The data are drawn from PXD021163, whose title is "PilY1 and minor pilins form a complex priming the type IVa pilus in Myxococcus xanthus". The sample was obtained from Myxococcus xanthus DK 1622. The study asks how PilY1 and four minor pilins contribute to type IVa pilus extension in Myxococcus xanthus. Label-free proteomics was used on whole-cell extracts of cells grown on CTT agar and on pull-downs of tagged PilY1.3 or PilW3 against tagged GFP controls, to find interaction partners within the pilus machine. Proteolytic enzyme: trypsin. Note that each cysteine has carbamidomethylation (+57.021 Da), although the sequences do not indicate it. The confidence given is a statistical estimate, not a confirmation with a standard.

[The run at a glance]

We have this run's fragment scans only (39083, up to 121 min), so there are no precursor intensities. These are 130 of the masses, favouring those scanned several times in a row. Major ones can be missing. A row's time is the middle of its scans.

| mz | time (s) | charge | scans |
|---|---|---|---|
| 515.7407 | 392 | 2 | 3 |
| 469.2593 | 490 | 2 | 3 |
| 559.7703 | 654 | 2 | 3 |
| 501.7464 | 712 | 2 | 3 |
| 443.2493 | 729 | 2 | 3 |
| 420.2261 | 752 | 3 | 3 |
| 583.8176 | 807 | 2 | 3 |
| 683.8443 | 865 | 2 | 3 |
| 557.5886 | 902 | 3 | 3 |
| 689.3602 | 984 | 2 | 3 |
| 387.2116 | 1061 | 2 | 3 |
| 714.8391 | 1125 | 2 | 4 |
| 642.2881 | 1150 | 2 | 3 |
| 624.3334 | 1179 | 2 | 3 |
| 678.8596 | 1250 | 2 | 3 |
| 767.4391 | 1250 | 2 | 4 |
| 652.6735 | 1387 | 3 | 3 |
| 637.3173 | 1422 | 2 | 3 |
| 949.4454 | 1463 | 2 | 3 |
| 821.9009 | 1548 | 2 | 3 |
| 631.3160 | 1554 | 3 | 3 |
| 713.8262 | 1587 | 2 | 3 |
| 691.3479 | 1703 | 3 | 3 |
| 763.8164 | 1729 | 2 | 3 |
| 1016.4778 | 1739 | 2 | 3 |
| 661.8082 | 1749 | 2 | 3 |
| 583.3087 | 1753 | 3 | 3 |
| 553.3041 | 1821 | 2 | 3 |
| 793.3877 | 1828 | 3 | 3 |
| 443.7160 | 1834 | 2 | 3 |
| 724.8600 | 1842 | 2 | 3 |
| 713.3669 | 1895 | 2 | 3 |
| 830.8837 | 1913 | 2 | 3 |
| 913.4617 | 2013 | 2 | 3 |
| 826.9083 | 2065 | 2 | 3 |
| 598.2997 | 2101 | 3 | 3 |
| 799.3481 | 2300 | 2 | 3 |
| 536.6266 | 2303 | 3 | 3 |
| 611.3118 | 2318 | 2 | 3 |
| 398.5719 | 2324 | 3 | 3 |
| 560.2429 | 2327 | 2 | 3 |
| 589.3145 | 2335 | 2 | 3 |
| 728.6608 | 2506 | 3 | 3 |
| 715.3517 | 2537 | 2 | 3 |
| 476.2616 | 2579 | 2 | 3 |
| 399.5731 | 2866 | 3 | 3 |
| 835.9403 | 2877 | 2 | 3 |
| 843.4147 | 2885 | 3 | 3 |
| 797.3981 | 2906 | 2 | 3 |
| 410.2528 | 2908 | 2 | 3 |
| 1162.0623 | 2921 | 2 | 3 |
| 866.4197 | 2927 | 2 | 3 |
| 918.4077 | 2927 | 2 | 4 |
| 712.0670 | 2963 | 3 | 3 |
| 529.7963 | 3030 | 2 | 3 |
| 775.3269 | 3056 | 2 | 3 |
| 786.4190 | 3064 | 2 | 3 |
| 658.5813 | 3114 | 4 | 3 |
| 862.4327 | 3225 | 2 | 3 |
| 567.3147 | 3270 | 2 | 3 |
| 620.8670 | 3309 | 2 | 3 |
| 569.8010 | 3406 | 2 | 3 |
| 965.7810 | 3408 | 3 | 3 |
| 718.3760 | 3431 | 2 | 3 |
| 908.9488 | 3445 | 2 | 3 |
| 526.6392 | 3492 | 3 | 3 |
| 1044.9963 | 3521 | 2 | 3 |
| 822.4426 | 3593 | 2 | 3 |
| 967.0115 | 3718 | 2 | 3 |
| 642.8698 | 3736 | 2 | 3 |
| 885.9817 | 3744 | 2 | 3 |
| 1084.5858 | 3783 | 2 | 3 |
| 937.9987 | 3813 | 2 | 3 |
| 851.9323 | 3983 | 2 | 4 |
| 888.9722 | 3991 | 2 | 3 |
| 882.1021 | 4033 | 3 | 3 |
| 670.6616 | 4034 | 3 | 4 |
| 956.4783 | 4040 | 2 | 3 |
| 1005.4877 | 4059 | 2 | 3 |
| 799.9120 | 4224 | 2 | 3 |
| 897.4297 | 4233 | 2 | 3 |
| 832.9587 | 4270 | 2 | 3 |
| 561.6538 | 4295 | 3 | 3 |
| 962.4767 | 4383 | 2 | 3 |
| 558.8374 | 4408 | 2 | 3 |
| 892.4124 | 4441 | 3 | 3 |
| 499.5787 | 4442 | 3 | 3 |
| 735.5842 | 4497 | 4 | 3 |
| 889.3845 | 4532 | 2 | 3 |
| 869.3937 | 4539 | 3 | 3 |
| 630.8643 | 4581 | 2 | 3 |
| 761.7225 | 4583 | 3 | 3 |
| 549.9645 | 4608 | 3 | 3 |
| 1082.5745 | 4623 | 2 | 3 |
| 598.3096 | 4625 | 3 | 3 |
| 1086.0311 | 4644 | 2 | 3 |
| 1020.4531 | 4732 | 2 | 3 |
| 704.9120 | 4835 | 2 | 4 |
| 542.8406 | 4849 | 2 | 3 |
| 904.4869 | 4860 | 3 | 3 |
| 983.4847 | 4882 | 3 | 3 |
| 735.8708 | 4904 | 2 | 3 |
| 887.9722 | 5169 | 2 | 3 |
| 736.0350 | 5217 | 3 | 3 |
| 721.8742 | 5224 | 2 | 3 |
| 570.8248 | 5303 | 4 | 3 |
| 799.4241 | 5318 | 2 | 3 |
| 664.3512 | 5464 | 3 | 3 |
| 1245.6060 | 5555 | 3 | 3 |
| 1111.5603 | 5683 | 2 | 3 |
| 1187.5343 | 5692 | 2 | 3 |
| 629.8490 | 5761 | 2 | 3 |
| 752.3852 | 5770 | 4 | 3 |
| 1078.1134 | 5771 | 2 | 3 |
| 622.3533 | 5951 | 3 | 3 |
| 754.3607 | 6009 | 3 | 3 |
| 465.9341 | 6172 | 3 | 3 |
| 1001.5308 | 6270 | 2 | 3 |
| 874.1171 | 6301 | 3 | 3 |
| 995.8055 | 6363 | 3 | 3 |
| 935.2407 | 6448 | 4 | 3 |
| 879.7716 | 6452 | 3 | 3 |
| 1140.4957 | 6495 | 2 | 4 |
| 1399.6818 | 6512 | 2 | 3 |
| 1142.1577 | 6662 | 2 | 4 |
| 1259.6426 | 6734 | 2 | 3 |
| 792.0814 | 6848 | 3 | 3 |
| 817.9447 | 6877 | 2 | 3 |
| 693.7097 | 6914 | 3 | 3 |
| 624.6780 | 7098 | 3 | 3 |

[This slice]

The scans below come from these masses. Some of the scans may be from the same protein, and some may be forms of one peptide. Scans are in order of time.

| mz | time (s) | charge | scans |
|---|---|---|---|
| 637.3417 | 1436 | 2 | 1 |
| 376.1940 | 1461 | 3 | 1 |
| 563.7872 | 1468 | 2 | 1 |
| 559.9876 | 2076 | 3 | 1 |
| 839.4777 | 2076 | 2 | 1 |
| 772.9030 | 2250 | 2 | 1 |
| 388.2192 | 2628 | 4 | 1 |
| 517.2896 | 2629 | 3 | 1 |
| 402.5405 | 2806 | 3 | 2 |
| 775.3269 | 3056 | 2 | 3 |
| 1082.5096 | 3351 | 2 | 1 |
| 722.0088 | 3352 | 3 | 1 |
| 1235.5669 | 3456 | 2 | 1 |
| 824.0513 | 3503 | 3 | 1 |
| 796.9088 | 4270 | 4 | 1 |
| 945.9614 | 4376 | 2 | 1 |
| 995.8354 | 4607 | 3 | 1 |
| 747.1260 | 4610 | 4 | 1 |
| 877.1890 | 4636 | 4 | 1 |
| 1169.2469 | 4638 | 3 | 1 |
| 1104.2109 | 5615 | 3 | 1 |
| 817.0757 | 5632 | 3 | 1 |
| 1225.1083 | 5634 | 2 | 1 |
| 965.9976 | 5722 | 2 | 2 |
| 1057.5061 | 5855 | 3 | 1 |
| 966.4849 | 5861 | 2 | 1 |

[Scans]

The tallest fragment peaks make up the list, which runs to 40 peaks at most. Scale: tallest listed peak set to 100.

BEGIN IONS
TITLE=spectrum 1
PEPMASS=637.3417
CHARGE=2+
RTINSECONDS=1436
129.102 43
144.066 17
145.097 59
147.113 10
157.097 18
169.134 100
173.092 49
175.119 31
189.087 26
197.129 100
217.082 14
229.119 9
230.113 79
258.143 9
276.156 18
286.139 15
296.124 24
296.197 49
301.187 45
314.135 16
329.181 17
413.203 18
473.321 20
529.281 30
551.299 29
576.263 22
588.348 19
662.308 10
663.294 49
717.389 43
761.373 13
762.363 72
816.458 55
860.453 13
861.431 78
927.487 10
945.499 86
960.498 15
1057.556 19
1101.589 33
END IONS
Leading candidate: TAGVEVEDVAKR
How sure: confident
Source protein: Glycine dehydrogenase (decarboxylating) (gcvP, Q1D7X2)
Identified fragments:
y8	945.499
b3	230.113
a2	145.097
y7	816.458
b2	173.092
a4	301.187
y6	717.389
y10	1101.589
y1	175.119
y10^2	551.299
y4	473.321
y5	588.348
b4	329.181
internal GVE	286.139
y8-H2O	927.487

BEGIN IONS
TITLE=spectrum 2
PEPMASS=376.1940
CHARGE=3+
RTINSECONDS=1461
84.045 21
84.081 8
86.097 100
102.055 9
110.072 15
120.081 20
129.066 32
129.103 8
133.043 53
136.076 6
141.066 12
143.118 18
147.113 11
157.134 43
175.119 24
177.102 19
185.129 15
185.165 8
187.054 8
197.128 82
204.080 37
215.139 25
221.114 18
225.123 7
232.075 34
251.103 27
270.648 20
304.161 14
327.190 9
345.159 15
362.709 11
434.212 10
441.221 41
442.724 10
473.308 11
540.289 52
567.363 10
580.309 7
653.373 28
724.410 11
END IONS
Leading candidate: EICAIVHER
How sure: confident
Source protein: Glycine dehydrogenase (decarboxylating) (gcvP, Q1D7X2)
Identified fragments:
imm L/I	86.097
imm C(cam)	133.043
y4	540.289
internal AI-CO	157.134
y3	441.221
internal CA-CO	204.080
internal CA	232.075
y5	653.373
a2	215.139
y1	175.119
imm E-H2O	84.045
y4^2	270.648
y3^2	221.114
internal ICA	345.159
imm H	110.072
internal AI	185.129
y2	304.161
y6	724.410
y6^2	362.709
y7-NH3^2	434.212
y7^2	442.724
y5^2	327.190
a1	102.055
b2-H2O	225.123

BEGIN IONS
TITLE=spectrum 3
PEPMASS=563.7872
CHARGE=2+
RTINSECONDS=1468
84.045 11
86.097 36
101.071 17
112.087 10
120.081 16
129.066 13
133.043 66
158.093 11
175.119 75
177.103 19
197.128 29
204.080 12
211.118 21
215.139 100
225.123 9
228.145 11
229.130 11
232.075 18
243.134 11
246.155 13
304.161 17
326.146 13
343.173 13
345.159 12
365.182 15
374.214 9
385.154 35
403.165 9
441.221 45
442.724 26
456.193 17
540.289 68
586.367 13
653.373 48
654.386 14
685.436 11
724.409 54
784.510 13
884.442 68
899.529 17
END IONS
The same neutral mass as scan 2, in a different charge state and at about the same time. The peaks in common include scan 2's y1, y2, y3, y4, y5, y6 and y7^2.
Leading candidate: EICAIVHER
How sure: confident
Source protein: Glycine dehydrogenase (decarboxylating) (gcvP, Q1D7X2)
Identified fragments:
a2	215.139
y1	175.119
y4	540.289
y7	884.442
imm C(cam)	133.043
y6	724.409
y5	653.373
y3	441.221
imm L/I	86.097
b3-H2O	385.154
y7^2	442.724
internal CA	232.075
b4-H2O	456.193
y2	304.161
internal ICA	345.159
internal CA-CO	204.080
y1-NH3	158.093
b2	243.134
imm E-H2O	84.045
imm R-NH3	112.087
b2-H2O	225.123
b3	403.165
Looks chimeric with: ARDVVIVGAAR (2+), giving b2 228.145, y2 246.155, b3 343.173, y4 374.214, y6 586.367, y7 685.436, y8 784.510, y9 899.529

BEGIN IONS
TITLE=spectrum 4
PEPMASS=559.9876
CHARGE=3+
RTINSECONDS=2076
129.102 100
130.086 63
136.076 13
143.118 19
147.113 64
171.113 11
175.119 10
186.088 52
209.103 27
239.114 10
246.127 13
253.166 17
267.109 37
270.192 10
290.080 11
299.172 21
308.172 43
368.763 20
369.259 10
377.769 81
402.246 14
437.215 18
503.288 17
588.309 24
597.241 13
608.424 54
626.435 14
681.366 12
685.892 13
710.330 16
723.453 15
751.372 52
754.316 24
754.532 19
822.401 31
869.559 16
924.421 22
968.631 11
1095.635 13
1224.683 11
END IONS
Leading candidate: VAHECIVDLRPLKK
How sure: confident
Source protein: Glycine dehydrogenase (decarboxylating) (gcvP, Q1D7X2)
Identified fragments:
y1-H2O	129.102
y6^2	377.769
y1	147.113
y1-NH3	130.086
b3	308.172
internal HE	267.109
internal AH	209.103
b10-H2O^2	588.309
b8	924.421
y6	754.532
a2	143.118
b4	437.215
y12^3	503.288
b6	710.330
y7	869.559
b5	597.241
y11^2	685.892
internal EC	290.080
y8	968.631
b2	171.113
y6-NH3^2	369.259
internal LR	270.192
internal HE-CO	239.114

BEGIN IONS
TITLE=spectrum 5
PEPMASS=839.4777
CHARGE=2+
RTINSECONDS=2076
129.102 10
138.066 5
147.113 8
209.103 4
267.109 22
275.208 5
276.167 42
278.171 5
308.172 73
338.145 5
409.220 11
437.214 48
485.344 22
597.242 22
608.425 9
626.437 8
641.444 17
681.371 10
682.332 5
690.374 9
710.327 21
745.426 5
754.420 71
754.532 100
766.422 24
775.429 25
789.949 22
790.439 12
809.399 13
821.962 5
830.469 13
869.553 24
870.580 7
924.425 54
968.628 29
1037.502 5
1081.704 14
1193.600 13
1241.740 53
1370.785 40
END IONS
Same neutral mass as scan 4, at another charge and at about the same time. Shared peaks include scan 4's b4, b5, b6, b8, y1, y6, y7 and y8.
Leading candidate: VAHECIVDLRPLKK
How sure: confident
Source protein: Glycine dehydrogenase (decarboxylating) (gcvP, Q1D7X2)
Identified fragments:
y6	754.532
b3	308.172
y12^2	754.420
b8	924.425
y10	1241.740
b4	437.214
y11	1370.785
y8	968.628
b13^2	766.422
y7	869.553
internal HE	267.109
y4	485.344
y13^2	789.949
b5	597.242
b6	710.327
y5	641.444
y9	1081.704
b10	1193.600
prec-H2O^2	830.469
b7	809.399
a4	409.220
y1-H2O	129.102
y1	147.113
y12-H2O^2	745.426
internal AHE	338.145
b9	1037.502
a6	682.332
y2	275.208
internal AH	209.103

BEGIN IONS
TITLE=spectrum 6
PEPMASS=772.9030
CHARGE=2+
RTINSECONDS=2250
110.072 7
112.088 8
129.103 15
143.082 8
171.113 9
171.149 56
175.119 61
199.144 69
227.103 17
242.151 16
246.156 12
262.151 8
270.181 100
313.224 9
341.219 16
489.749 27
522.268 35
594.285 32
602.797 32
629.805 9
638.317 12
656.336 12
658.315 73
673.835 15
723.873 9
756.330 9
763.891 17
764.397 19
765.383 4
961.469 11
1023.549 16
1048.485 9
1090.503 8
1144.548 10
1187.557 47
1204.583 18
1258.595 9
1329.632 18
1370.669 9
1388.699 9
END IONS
Leading candidate: VVAAPEWNRPYSR
How sure: confident
Source protein: Glycine dehydrogenase (decarboxylating) (gcvP, Q1D7X2)
Identified fragments:
b3	270.181
b2	199.144
y1	175.119
a2	171.149
y9-NH3	1187.557
y4	522.268
y9^2	602.797
y9-NH3^2	594.285
y7^2	489.749
prec-H2O^2+i	764.397
y9	1204.583
y11-NH3	1329.632
internal PE	227.103
prec-H2O^2	763.891
internal VAA	242.151
b4	341.219
y11^2	673.835
y10^2	638.317
y7-NH3	961.469
a4	313.224
internal VA	171.113
y10-NH3	1258.595
y10-NH3^2	629.805
imm R-NH3	112.088
y2	262.151
internal AA	143.082
y8-NH3	1090.503

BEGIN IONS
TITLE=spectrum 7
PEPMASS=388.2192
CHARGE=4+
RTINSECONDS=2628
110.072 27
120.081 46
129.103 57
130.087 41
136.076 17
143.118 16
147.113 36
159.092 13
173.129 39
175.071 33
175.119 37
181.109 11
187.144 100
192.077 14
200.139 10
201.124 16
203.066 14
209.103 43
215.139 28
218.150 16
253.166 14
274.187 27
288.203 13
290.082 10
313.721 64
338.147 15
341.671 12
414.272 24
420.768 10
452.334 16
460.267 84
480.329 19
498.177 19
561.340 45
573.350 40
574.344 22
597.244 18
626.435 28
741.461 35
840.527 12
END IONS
Against scan 5, the neutral mass is about 128.09 Da lighter. The peaks in common include scan 5's b5 and y1. Shifted by that mass: that scan's y6 to 626.435 (y5 here), y7 to 741.461 (y6 here), y8 to 840.527 (y7 here).
Leading candidate: VAHECIVDLRPLK
How sure: fairly confident
Source protein: Glycine dehydrogenase (decarboxylating) (gcvP, Q1D7X2)
Identified fragments:
y5^2	313.721
y1-H2O	129.103
y1-NH3	130.087
y1	147.113
y6	741.461
y5	626.435
imm H	110.072
internal AHEC	498.177
internal LRPL	480.329
b5	597.244
a2	143.118
internal AHE	338.147
y7	840.527
y7^2	420.768

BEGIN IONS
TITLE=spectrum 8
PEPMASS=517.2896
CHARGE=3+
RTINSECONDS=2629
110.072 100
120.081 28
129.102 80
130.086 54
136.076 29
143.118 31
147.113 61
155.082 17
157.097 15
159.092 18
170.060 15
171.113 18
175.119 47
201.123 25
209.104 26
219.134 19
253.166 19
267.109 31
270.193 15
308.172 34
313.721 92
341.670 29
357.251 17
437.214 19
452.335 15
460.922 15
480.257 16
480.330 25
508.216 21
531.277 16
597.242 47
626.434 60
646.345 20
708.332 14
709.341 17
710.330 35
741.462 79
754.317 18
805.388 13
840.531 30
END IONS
The same neutral mass as scan 7, at another charge and at about the same time. The peaks in common include scan 7's b5, y1, y5, y5^2, y6 and y7.
Leading candidate: VAHECIVDLRPLK
How sure: confident
Source protein: Glycine dehydrogenase (decarboxylating) (gcvP, Q1D7X2)
Identified fragments:
imm H	110.072
y5^2	313.721
y1-H2O	129.102
y6	741.462
y1	147.113
y5	626.434
y1-NH3	130.086
b5	597.242
b6	710.330
b3	308.172
internal HE	267.109
a2	143.118
y7	840.531
internal AH	209.104
internal LRPL	480.330
b4	437.214
b2	171.113
y3	357.251
internal LR	270.193

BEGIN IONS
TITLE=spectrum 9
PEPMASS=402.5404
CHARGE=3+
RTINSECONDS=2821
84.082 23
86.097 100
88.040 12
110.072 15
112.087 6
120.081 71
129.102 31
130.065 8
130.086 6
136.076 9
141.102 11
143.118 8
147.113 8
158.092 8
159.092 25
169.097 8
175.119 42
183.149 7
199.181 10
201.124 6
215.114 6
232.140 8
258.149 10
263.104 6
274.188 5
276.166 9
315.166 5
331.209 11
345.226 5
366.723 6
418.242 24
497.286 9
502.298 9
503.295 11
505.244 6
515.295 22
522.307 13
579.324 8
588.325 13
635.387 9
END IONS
Leading candidate: DNKFWPSVGR
How sure: confident
Source protein: Glycine dehydrogenase (decarboxylating) (gcvP, Q1D7X2)
Identified fragments:
imm F	120.081
y1	175.119
imm W	159.092
y4	418.242
imm K-NH3	84.082
y5	515.295
a1	88.040
y3	331.209
y5^2	258.149
y5-H2O	497.286
y2	232.140
y1-NH3	158.092
y2-NH3	215.114
imm R-NH3	112.087
b4	505.244

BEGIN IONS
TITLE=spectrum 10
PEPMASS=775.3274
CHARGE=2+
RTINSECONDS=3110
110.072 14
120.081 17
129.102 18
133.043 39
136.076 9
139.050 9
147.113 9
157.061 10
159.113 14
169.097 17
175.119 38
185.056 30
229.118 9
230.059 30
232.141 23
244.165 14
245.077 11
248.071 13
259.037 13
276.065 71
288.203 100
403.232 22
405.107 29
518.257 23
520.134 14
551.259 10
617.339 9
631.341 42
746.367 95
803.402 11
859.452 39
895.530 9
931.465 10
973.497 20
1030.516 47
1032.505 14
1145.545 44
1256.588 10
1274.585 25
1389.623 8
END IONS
Leading candidate: CDEN(deam)GNIDLDDLR
How sure: confident
Source protein: Glycine dehydrogenase (decarboxylating) (gcvP, Q1D7X2)
Identified fragments:
y2	288.203
y6	746.367
b2	276.065
y9	1030.516
y10	1145.545
y5	631.341
a1	133.043
y7	859.452
y1	175.119
b3	405.107
y11	1274.585
y4	518.257
y3	403.232
y8	973.497
b4	520.134
a2	248.071
internal DE	245.077
internal ID	229.118
y12	1389.623

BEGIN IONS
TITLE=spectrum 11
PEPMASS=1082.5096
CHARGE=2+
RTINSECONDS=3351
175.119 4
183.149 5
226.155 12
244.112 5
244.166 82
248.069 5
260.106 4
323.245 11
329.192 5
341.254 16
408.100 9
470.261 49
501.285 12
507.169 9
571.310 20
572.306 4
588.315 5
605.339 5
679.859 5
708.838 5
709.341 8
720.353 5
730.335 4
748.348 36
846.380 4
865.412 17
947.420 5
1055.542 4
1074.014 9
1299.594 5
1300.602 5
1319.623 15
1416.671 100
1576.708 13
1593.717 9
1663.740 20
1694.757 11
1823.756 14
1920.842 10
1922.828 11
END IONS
Leading candidate: KLVCSCPPIEDYMTPEPK
How sure: confident
Source protein: Glycine dehydrogenase (decarboxylating) (gcvP, Q1D7X2)
Identified fragments:
y12	1416.671
y2	244.166
y4	470.261
b6	748.348
y14	1663.740
y5	571.310
y7	865.412
b3	341.254
y11	1319.623
y15	1823.756
y13	1576.708
y2-H2O	226.155
b4	501.285
y16	1922.828
b3-H2O	323.245
b14	1694.757
b16	1920.842
internal VCSC	507.169
prec-NH3^2	1074.014
internal CSC	408.100
b13	1593.717
b11+i	1300.602
b5	588.315
internal CS	248.069
a6	720.353
b11	1299.594
y12^2	708.838
internal VC	260.106
b6-H2O	730.335
b9	1055.542

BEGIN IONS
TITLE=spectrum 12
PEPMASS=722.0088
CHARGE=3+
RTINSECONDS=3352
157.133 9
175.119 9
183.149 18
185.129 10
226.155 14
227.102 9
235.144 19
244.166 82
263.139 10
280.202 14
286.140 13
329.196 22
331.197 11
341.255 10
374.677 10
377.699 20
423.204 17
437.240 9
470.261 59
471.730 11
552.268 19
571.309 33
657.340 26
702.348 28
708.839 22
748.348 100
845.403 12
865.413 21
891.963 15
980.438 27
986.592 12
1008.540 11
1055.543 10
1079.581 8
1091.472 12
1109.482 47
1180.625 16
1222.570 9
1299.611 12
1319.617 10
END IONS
The same neutral mass as scan 11, in a different charge state and at about the same time. Shared peaks include that scan's b9, b11, y2, y4, y5, y7, y11 and y12^2.
Leading candidate: KLVCSCPPIEDYMTPEPK
How sure: confident
Source protein: Glycine dehydrogenase (decarboxylating) (gcvP, Q1D7X2)
Identified fragments:
b6	748.348
y2	244.166
y4	470.261
y9	1109.482
y5	571.309
y6	702.348
y8	980.438
y12^2	708.839
y7	865.413
internal PPIED	552.268
b7^2	423.204
y2-H2O	226.155
b11	1299.611
b7	845.403
y9-H2O	1091.472
b8^2	471.730
b6^2	374.677
y11	1319.617
b3	341.255
b9	1055.543
internal PE	227.102
internal PPIE	437.240
y10	1222.570

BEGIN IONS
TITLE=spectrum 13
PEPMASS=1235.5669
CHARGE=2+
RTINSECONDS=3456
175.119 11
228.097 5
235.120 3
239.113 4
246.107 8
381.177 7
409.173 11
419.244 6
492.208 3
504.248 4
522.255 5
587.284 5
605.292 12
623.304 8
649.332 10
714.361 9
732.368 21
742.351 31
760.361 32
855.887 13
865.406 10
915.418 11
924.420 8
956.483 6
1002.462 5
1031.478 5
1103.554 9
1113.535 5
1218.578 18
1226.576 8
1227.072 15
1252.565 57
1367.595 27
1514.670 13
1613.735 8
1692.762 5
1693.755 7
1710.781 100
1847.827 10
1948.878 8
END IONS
Leading candidate: SSAYLTHPVFN(deam)SYHSETEMLR
How sure: confident
Source protein: Glycine dehydrogenase (decarboxylating) (gcvP, Q1D7X2)
Identified fragments:
y14	1710.781
y10	1252.565
b7	760.361
b7-H2O	742.351
y11	1367.595
a7	732.368
b11	1218.578
prec-NH3^2	1227.072
y12	1514.670
y14^2	855.887
b6-H2O	605.292
b4	409.173
y1	175.119
y15-H2O^2	915.418
y15	1847.827
y5	649.332
y7	865.406
b10	1103.554
b6	623.304
b3	246.107
prec-H2O^2	1226.576
y16	1948.878
y13	1613.735
y15^2	924.420
y14-NH3	1693.755
a4	381.177
y3	419.244
b9	956.483
b3-H2O	228.097
b15	1692.762
b5	522.255
y8	1002.462
y17^2	1031.478
internal TH	239.113
b5-H2O	504.248
internal HP	235.120

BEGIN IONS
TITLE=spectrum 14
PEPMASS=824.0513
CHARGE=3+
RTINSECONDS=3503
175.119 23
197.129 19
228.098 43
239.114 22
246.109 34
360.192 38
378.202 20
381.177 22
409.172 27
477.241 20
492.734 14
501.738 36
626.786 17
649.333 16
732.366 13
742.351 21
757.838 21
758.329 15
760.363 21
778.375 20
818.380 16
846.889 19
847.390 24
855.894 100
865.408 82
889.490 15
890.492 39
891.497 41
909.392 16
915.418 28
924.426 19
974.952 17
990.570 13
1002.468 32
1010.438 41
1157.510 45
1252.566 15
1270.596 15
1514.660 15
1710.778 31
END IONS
The same neutral mass as scan 13, in a different charge state. The peaks in common include scan 13's y5, y7, y8, y10, y12, y14, y14^2 and y15^2.
Leading candidate: SSAYLTHPVFN(deam)SYHSETEMLR
How sure: confident
Source protein: Glycine dehydrogenase (decarboxylating) (gcvP, Q1D7X2)
Identified fragments:
y14^2	855.894
y7	865.408
b3-H2O	228.098
internal YLT-H2O	360.192
y8^2	501.738
b3	246.109
y8	1002.468
y14	1710.778
y15-H2O^2	915.418
b4	409.172
b15^2+i	847.390
y1	175.119
internal TH	239.114
y6-NH3^2	381.177
b7-H2O	742.351
y12^2	757.838
b7	760.363
y6	778.375
internal YLT	378.202
b15^2	846.889
internal PV	197.129
y15^2	924.426
y16^2	974.952
y10^2	626.786
y5	649.333
prec-NH3^3	818.380
y10	1252.566
y12	1514.660
y8-H2O^2	492.734
a7	732.366

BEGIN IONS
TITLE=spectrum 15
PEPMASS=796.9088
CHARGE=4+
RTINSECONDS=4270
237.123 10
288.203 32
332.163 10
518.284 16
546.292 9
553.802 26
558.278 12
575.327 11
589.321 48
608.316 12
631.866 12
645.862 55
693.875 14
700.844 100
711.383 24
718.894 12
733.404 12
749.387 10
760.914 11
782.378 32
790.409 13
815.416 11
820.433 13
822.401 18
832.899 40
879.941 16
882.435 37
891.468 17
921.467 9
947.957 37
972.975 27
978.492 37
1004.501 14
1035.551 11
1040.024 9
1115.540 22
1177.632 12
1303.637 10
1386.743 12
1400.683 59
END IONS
Leading candidate: AKAEAHKDALAALMVTYPSTHGVFEEEIR
How sure: confident
Source protein: Glycine dehydrogenase (decarboxylating) (gcvP, Q1D7X2)
Identified fragments:
y12^2	700.844
y12	1400.683
b13^2	645.862
b12^2	589.321
y14^2	832.899
y16^2	947.957
y15^2	882.435
y8	978.492
y2	288.203
y13^2	782.378
b11^2	553.802
b14^2	711.383
y9	1115.540
y6	822.401
b10^2	518.284
y17^2	1004.501
y9^2	558.278
b12	1177.632
b6	608.316
b10	1035.551
b15^2	760.914
y11	1303.637
internal MVT	332.163
y4	546.292
y7	921.467
y18^2	1040.024

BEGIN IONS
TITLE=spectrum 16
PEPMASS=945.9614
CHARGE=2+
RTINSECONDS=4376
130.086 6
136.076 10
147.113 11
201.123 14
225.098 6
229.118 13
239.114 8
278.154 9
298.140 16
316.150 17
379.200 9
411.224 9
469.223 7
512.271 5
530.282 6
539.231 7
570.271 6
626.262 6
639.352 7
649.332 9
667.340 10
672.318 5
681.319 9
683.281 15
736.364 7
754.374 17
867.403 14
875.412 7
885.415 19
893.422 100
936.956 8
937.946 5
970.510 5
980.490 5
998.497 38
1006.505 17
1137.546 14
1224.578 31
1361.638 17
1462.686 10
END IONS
Leading candidate: DLSLTHSMIPLGSCTMK
How sure: confident
Source protein: Glycine dehydrogenase (decarboxylating) (gcvP, Q1D7X2)
Identified fragments:
y8	893.422
b9	998.497
y11	1224.578
b8	885.415
b3	316.150
y9	1006.505
y12	1361.638
b7	754.374
b3-H2O	298.140
y6	683.281
b8-H2O	867.403
a2	201.123
y10	1137.546
b2	229.118
y1	147.113
b6	667.340
y13	1462.686
y12^2	681.319
y3	379.200
y2	278.154
b6-H2O	649.332
b4-H2O	411.224
internal TH	239.114
prec-H2O^2	936.956
y4	539.231
internal HSMI	469.223
y8-H2O	875.412
b7-H2O	736.364
y1-NH3	130.086
internal HS	225.098
y5	626.262
b5	530.282
b9-H2O	980.490
b5-H2O	512.271
y12-H2O^2	672.318

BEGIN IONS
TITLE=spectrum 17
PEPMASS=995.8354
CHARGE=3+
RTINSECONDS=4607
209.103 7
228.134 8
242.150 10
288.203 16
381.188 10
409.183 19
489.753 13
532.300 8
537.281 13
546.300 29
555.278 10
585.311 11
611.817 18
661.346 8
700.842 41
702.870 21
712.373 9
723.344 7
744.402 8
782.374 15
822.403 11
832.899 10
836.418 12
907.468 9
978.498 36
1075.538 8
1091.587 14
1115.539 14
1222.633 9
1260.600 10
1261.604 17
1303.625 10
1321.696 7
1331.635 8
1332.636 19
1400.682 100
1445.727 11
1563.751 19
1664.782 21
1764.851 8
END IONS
Relative to scan 15, this peptide measures about 199.12 Da lighter. Shared peaks include that scan's y2, y6, y9, y11, y12, y12^2, y13^2 and y14^2. Moved by the same mass, divided by the ion's charge: scan 15's b6 to 409.183 (b4 here), b10 to 836.418 (b8 here), b12 to 978.498 (b10 here), b12^2 to 489.753 (b10^2 here), b13^2 to 546.300 (b11^2 here).
Leading candidate: AEAHKDALAALMVTYPSTHGVFEEEIR
How sure: confident
Source protein: Glycine dehydrogenase (decarboxylating) (gcvP, Q1D7X2)
Identified fragments:
y12	1400.682
y12^2	700.842
b10	978.498
b11^2	546.300
y14	1664.782
b14-H2O^2	702.870
b4	409.183
y13	1563.751
b12^2	611.817
y2	288.203
y13^2	782.374
y9	1115.539
b11	1091.587
b10^2	489.753
b5	537.281
b8	836.418
y6	822.403
a4	381.188
y11	1303.625
y14^2	832.899
b9	907.468
b12	1222.633
b13^2	661.346
y19^2	1075.538
b7	723.344
b13	1321.696
internal AH	209.103

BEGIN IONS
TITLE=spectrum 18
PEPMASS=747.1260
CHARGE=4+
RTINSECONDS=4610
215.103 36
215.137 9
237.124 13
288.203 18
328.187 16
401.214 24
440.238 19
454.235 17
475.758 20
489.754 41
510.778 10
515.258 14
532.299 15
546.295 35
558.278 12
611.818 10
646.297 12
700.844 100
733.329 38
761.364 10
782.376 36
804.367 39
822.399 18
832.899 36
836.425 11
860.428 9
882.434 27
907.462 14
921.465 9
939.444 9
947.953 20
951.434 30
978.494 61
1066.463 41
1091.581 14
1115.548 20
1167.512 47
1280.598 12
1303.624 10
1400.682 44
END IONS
Same neutral mass as scan 17, at another charge and at about the same time. Shared peaks include scan 17's y2, y6, y9, y11, y12, y12^2, y13^2 and y14^2.
Leading candidate: AEAHKDALAALMVTYPSTHGVFEEEIR
How sure: confident
Source protein: Glycine dehydrogenase (decarboxylating) (gcvP, Q1D7X2)
Identified fragments:
y12^2	700.844
b10	978.494
y12	1400.682
b10^2	489.754
y14^2	832.899
y13^2	782.376
y15^2	882.434
y16^2	947.953
y9	1115.548
y2	288.203
y6	822.399
b9^2	454.235
b9	907.462
b11	1091.581
y9^2	558.278
b8	836.425
b12^2	611.818
y11	1303.624
y7	921.465
y16-NH3^2	939.444

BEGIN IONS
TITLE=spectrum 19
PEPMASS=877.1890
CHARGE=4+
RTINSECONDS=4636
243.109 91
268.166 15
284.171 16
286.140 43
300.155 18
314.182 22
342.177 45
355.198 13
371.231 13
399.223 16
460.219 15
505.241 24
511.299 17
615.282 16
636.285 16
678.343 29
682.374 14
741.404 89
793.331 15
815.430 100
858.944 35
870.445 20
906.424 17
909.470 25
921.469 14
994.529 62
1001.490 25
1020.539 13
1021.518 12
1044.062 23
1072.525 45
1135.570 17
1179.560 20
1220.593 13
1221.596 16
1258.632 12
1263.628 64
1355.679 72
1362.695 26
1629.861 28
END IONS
Leading candidate: GGQVYMDGANLNAQVGLTSPGLVGADVCHINLHK
How sure: fairly confident
Source protein: Glycine dehydrogenase (decarboxylating) (gcvP, Q1D7X2)
Identified fragments:
y15^2	815.430
b3	243.109
y11	1263.628
y19^2	994.529
b4	342.177
y16^2	858.944
y15	1629.861
y12	1362.695
y17^2	909.470
b5	505.241
y20^2	1044.062
a4	314.182
y4	511.299
y9	1135.570
b6	636.285
y2	284.171
internal PGL	268.166
y7	921.469
internal VGLT	371.231
y8	1020.539
internal SPGL	355.198
Looks chimeric with: VGELPSVAMEPPFQPR (2+), giving b3 286.140, b4 399.223, b7 682.374, y6 741.404, y7 870.445, y8 1001.490, y9 1072.525, y11 1258.632, y12 1355.679

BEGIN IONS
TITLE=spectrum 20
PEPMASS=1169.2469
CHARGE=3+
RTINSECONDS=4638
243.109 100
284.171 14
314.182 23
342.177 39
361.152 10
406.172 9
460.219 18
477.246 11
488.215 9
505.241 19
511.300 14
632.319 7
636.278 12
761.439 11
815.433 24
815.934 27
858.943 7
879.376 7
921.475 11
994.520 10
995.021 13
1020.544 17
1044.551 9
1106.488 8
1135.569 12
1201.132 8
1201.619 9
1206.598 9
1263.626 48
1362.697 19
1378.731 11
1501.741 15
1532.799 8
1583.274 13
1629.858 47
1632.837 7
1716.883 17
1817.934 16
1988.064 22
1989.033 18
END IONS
The same neutral mass as scan 19, at another charge and at about the same time. Shared peaks include that scan's y8, y9, y11, y12, y15, y15^2, y16^2 and y19^2.
Leading candidate: GGQVYMDGANLNAQVGLTSPGLVGADVCHINLHK
How sure: confident
Source protein: Glycine dehydrogenase (decarboxylating) (gcvP, Q1D7X2)
Identified fragments:
b3	243.109
y11	1263.626
y15	1629.858
b4	342.177
y15^2+i	815.934
y15^2	815.433
a4	314.182
y19	1988.064
y12	1362.697
b5	505.241
y8	1020.544
y16	1716.883
y17	1817.934
y4	511.300
y2	284.171
y19^2+i	995.021
y9	1135.569
b6	636.278
a5	477.246
y7	921.475
y6	761.439
y19^2	994.520
y10	1206.598
b5-NH3	488.215
y14	1532.799
b11	1106.488
y16^2	858.943
b9	879.376
y11^2	632.319

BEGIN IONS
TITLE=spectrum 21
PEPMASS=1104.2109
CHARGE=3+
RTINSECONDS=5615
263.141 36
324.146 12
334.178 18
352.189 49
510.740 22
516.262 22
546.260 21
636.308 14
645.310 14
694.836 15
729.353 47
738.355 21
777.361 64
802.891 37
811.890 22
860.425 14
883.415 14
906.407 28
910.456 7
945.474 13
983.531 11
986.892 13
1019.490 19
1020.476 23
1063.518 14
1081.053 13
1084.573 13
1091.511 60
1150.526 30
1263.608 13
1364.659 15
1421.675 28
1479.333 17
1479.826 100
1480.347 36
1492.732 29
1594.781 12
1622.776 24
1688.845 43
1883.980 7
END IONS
Leading candidate: RLMDYGFHAPTVSFPVAGTLMIEPTESESK
How sure: confident
Source protein: Glycine dehydrogenase (decarboxylating) (gcvP, Q1D7X2)
Identified fragments:
y7	777.361
b9	1091.511
b13-H2O^2	729.353
y16	1688.845
b14-H2O^2	802.891
y10	1150.526
y14	1492.732
y8	906.407
y13	1421.675
b14	1622.776
b8	1020.476
b8^2	510.740
b4	516.262
b14^2	811.890
b13^2	738.355
b9^2	546.260
y9	1019.490
internal VSF	334.178
b12^2	694.836
y12	1364.659
b15^2	860.425
b11-H2O^2	636.308
b7	883.415
a9	1063.518
b11^2	645.310
y11	1263.608
b17^2	945.474
b20^2	1081.053
a14	1594.781

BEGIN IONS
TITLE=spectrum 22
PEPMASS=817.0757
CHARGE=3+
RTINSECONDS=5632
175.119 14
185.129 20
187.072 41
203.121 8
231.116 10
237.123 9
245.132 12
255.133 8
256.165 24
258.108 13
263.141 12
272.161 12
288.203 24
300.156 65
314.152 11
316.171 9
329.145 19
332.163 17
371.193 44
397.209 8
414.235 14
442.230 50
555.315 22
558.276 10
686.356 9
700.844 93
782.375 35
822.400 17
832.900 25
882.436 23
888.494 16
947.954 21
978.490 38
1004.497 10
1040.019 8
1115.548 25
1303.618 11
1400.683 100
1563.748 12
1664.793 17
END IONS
Compared with scan 18, this peptide measures about 536.27 Da lighter. The peaks in common include that scan's y9^2, y11, y12, y12^2, y13^2, y14^2, y15^2 and y16^2. Shifted by that mass: scan 18's b8 to 300.156 (b3 here), b9 to 371.193 (b4 here), b10 to 442.230 (b5 here), b11 to 555.315 (b6 here).
Leading candidate: DALAALMVTYPSTHGVFEEEIR
How sure: confident
Source protein: Glycine dehydrogenase (decarboxylating) (gcvP, Q1D7X2)
Identified fragments:
y12	1400.683
y12^2	700.844
b3	300.156
b5	442.230
b4	371.193
b2	187.072
y8	978.490
y13^2	782.375
y9	1115.548
y14^2	832.900
y2	288.203
internal ALA	256.165
y15^2	882.436
b6	555.315
y16^2	947.954
internal AL	185.129
y14	1664.793
internal MVT	332.163
y6	822.400
y1	175.119
a5	414.235
y13	1563.748
internal LM	245.132
a3	272.161
internal MVT-H2O	314.152
y11	1303.618
y9^2	558.276
y17^2	1004.497
internal MV	231.116
internal ALM	316.171
b7	686.356
internal MV-CO	203.121
y18^2	1040.019

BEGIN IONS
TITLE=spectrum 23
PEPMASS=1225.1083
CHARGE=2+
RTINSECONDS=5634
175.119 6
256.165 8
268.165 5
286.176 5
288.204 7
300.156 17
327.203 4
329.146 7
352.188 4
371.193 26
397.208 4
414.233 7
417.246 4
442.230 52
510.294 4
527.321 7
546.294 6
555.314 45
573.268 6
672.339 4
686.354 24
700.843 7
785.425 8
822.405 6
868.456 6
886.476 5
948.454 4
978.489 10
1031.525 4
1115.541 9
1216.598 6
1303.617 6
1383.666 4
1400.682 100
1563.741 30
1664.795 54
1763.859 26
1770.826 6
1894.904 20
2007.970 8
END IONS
Same neutral mass as scan 22, in a different charge state and at about the same time. Recurring here: that scan's y6, y8, y9, y11, y12, y12^2, y13 and y14.
Leading candidate: DALAALMVTYPSTHGVFEEEIR
How sure: confident
Source protein: Glycine dehydrogenase (decarboxylating) (gcvP, Q1D7X2)
Identified fragments:
y12	1400.682
y14	1664.795
b5	442.230
b6	555.314
y13	1563.741
y15	1763.859
b4	371.193
b7	686.354
y16	1894.904
b3	300.156
y8	978.489
y9	1115.541
internal ALA	256.165
b8	785.425
y17	2007.970
y12^2	700.843
a6	527.321
a5	414.233
y2	288.204
y10	1216.598
y1	175.119
b9-H2O	868.456
y6	822.405
y11	1303.617
y4	546.294
b9	886.476
internal ALAA	327.203
y3	417.246
y12-NH3	1383.666
b10-H2O	1031.525

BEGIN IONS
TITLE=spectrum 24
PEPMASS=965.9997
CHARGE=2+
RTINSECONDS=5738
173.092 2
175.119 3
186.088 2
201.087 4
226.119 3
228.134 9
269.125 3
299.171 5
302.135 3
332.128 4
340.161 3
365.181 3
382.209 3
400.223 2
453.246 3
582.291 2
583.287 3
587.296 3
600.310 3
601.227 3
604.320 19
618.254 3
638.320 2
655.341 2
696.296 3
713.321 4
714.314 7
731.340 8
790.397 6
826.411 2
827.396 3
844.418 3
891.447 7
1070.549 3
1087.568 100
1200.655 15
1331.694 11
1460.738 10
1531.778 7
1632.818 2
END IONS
Leading candidate: LNATAEMIPVTWPQFGR
How sure: confident
Source protein: Glycine dehydrogenase (decarboxylating) (gcvP, Q1D7X2)
Identified fragments:
y9	1087.568
y5	604.320
y10	1200.655
y11	1331.694
y12	1460.738
b2	228.134
b7	731.340
y7	891.447
y13	1531.778
b7-NH3	714.314
y6	790.397
b3	299.171
internal AEM	332.128
internal AE	201.087
y1	175.119
internal PQ	226.119
b4-H2O	382.209
y5-NH3	587.296
b8	844.418
y9-NH3	1070.549
internal TAE	302.135
b8-NH3	827.396
b5-H2O	453.246
internal AT	173.092
b6-H2O	582.291
b4	400.223
internal NA	186.088
b8-H2O	826.411
y14	1632.818

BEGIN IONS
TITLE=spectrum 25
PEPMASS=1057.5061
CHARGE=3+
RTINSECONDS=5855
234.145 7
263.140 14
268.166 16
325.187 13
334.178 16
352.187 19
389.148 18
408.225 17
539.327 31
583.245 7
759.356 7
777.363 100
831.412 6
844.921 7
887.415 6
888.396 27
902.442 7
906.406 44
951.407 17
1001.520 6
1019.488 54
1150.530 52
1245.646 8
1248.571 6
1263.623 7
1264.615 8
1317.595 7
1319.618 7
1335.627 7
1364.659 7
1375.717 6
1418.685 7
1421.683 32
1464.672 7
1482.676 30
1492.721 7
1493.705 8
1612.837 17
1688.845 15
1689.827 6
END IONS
Against scan 21, the neutral mass is about 140.11 Da lighter. Recurring here: scan 21's y8, y9, y10, y11, y12, y13, y14 and y16. Moved by the same mass: that scan's b9 to 951.407 (b8 here), b14 to 1482.676 (b13 here).
Leading candidate: LM(ox)DYGFHAPTVSFPVAGTLMIEPTESESK
How sure: fairly confident
Source protein: Glycine dehydrogenase (decarboxylating) (gcvP, Q1D7X2)
Identified fragments:
y7	777.363
y9	1019.488
y10	1150.530
y8	906.406
y13	1421.683
b13	1482.676
y8-H2O	888.396
b8	951.407
internal VSF	334.178
internal PVA	268.166
y16	1688.845
internal PVAG	325.187
y2	234.145
b12-H2O	1317.595
y7-H2O	759.356
y11	1263.623
y14	1492.721
b13-H2O	1464.672
y12	1364.659
y16^2	844.921
b11	1248.571

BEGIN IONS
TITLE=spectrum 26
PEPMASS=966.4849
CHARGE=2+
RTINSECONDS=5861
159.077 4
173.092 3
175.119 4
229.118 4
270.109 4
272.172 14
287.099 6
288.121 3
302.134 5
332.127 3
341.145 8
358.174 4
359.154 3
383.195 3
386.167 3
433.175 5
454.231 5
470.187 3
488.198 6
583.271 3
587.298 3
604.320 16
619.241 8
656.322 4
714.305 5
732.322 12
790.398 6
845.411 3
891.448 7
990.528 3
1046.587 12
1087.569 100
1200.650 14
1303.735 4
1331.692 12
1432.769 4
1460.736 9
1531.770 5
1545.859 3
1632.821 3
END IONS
Relative to scan 24, the neutral mass is about 0.97 Da heavier. Shared peaks include scan 24's y6, y7, y9, y10, y11, y12, y13 and y14. Shifted by that mass: that scan's b7 to 732.322.
Leading candidate: LN(deam)ATAEMIPVTWPQFGR
How sure: confident
Source protein: Glycine dehydrogenase (decarboxylating) (gcvP, Q1D7X2)
Identified fragments:
y9	1087.569
y5	604.320
y10	1200.650
b7	732.322
y11	1331.692
y12	1460.736
y7	891.448
y6	790.398
y13	1531.770
b7-H2O	714.305
internal TAE	302.134
b5-H2O	454.231
internal TAEM	433.175
b2	229.118
internal N(deam)AT-H2O	270.109
y1	175.119
b8	845.411
y14	1632.821
b4-H2O	383.195
internal AEM	332.127
internal N(deam)AT	288.121
y5-NH3	587.298
internal N(deam)ATA	359.154
internal AT	173.092
b6-H2O	583.271

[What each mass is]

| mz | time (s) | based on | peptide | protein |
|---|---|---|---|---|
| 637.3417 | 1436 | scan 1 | TAGVEVEDVAKR | gcvP |
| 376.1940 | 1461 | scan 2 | EICAIVHER | gcvP |
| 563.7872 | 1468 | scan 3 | EICAIVHER | gcvP |
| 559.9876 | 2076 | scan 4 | VAHECIVDLRPLKK | gcvP |
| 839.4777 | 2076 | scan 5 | VAHECIVDLRPLKK | gcvP |
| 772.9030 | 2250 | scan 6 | VVAAPEWNRPYSR | gcvP |
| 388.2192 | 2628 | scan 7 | VAHECIVDLRPLK | gcvP |
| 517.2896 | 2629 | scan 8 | VAHECIVDLRPLK | gcvP |
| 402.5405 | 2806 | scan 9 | DNKFWPSVGR | gcvP |
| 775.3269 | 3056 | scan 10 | CDEN(deam)GNIDLDDLR | gcvP |
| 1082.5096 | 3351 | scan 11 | KLVCSCPPIEDYMTPEPK | gcvP |
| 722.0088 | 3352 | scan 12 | KLVCSCPPIEDYMTPEPK | gcvP |
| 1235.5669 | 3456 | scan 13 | SSAYLTHPVFN(deam)SYHSETEMLR | gcvP |
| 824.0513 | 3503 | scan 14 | SSAYLTHPVFN(deam)SYHSETEMLR | gcvP |
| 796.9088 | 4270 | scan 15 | AKAEAHKDALAALMVTYPSTHGVFEEEIR | gcvP |
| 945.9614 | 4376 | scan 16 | DLSLTHSMIPLGSCTMK | gcvP |
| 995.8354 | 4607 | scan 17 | AEAHKDALAALMVTYPSTHGVFEEEIR | gcvP |
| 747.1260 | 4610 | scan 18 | AEAHKDALAALMVTYPSTHGVFEEEIR | gcvP |
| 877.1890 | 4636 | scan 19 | GGQVYMDGANLNAQVGLTSPGLVGADVCHINLHK | gcvP |
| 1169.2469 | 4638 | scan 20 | GGQVYMDGANLNAQVGLTSPGLVGADVCHINLHK | gcvP |
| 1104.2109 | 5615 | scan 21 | RLMDYGFHAPTVSFPVAGTLMIEPTESESK | gcvP |
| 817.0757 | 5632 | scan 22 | DALAALMVTYPSTHGVFEEEIR | gcvP |
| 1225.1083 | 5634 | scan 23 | DALAALMVTYPSTHGVFEEEIR | gcvP |
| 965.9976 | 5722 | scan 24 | LNATAEMIPVTWPQFGR | gcvP |
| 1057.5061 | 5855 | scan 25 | LM(ox)DYGFHAPTVSFPVAGTLMIEPTESESK | gcvP |
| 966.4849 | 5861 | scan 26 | LN(deam)ATAEMIPVTWPQFGR | gcvP |

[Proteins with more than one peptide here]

- Scans 1, 2, 3, 4, 5, 6, 7, 8, 9, 10, 11, 12, 13, 14, 15, 16, 17, 18, 19, 20, 21, 22, 23, 24, 25 and 26: 17 peptides of Glycine dehydrogenase (decarboxylating) (gcvP, Q1D7X2). These scans cover residues 473-493, 502-535, 627-711, 813-867, 908-920, 932-941 and 950-967 of its 971 residues.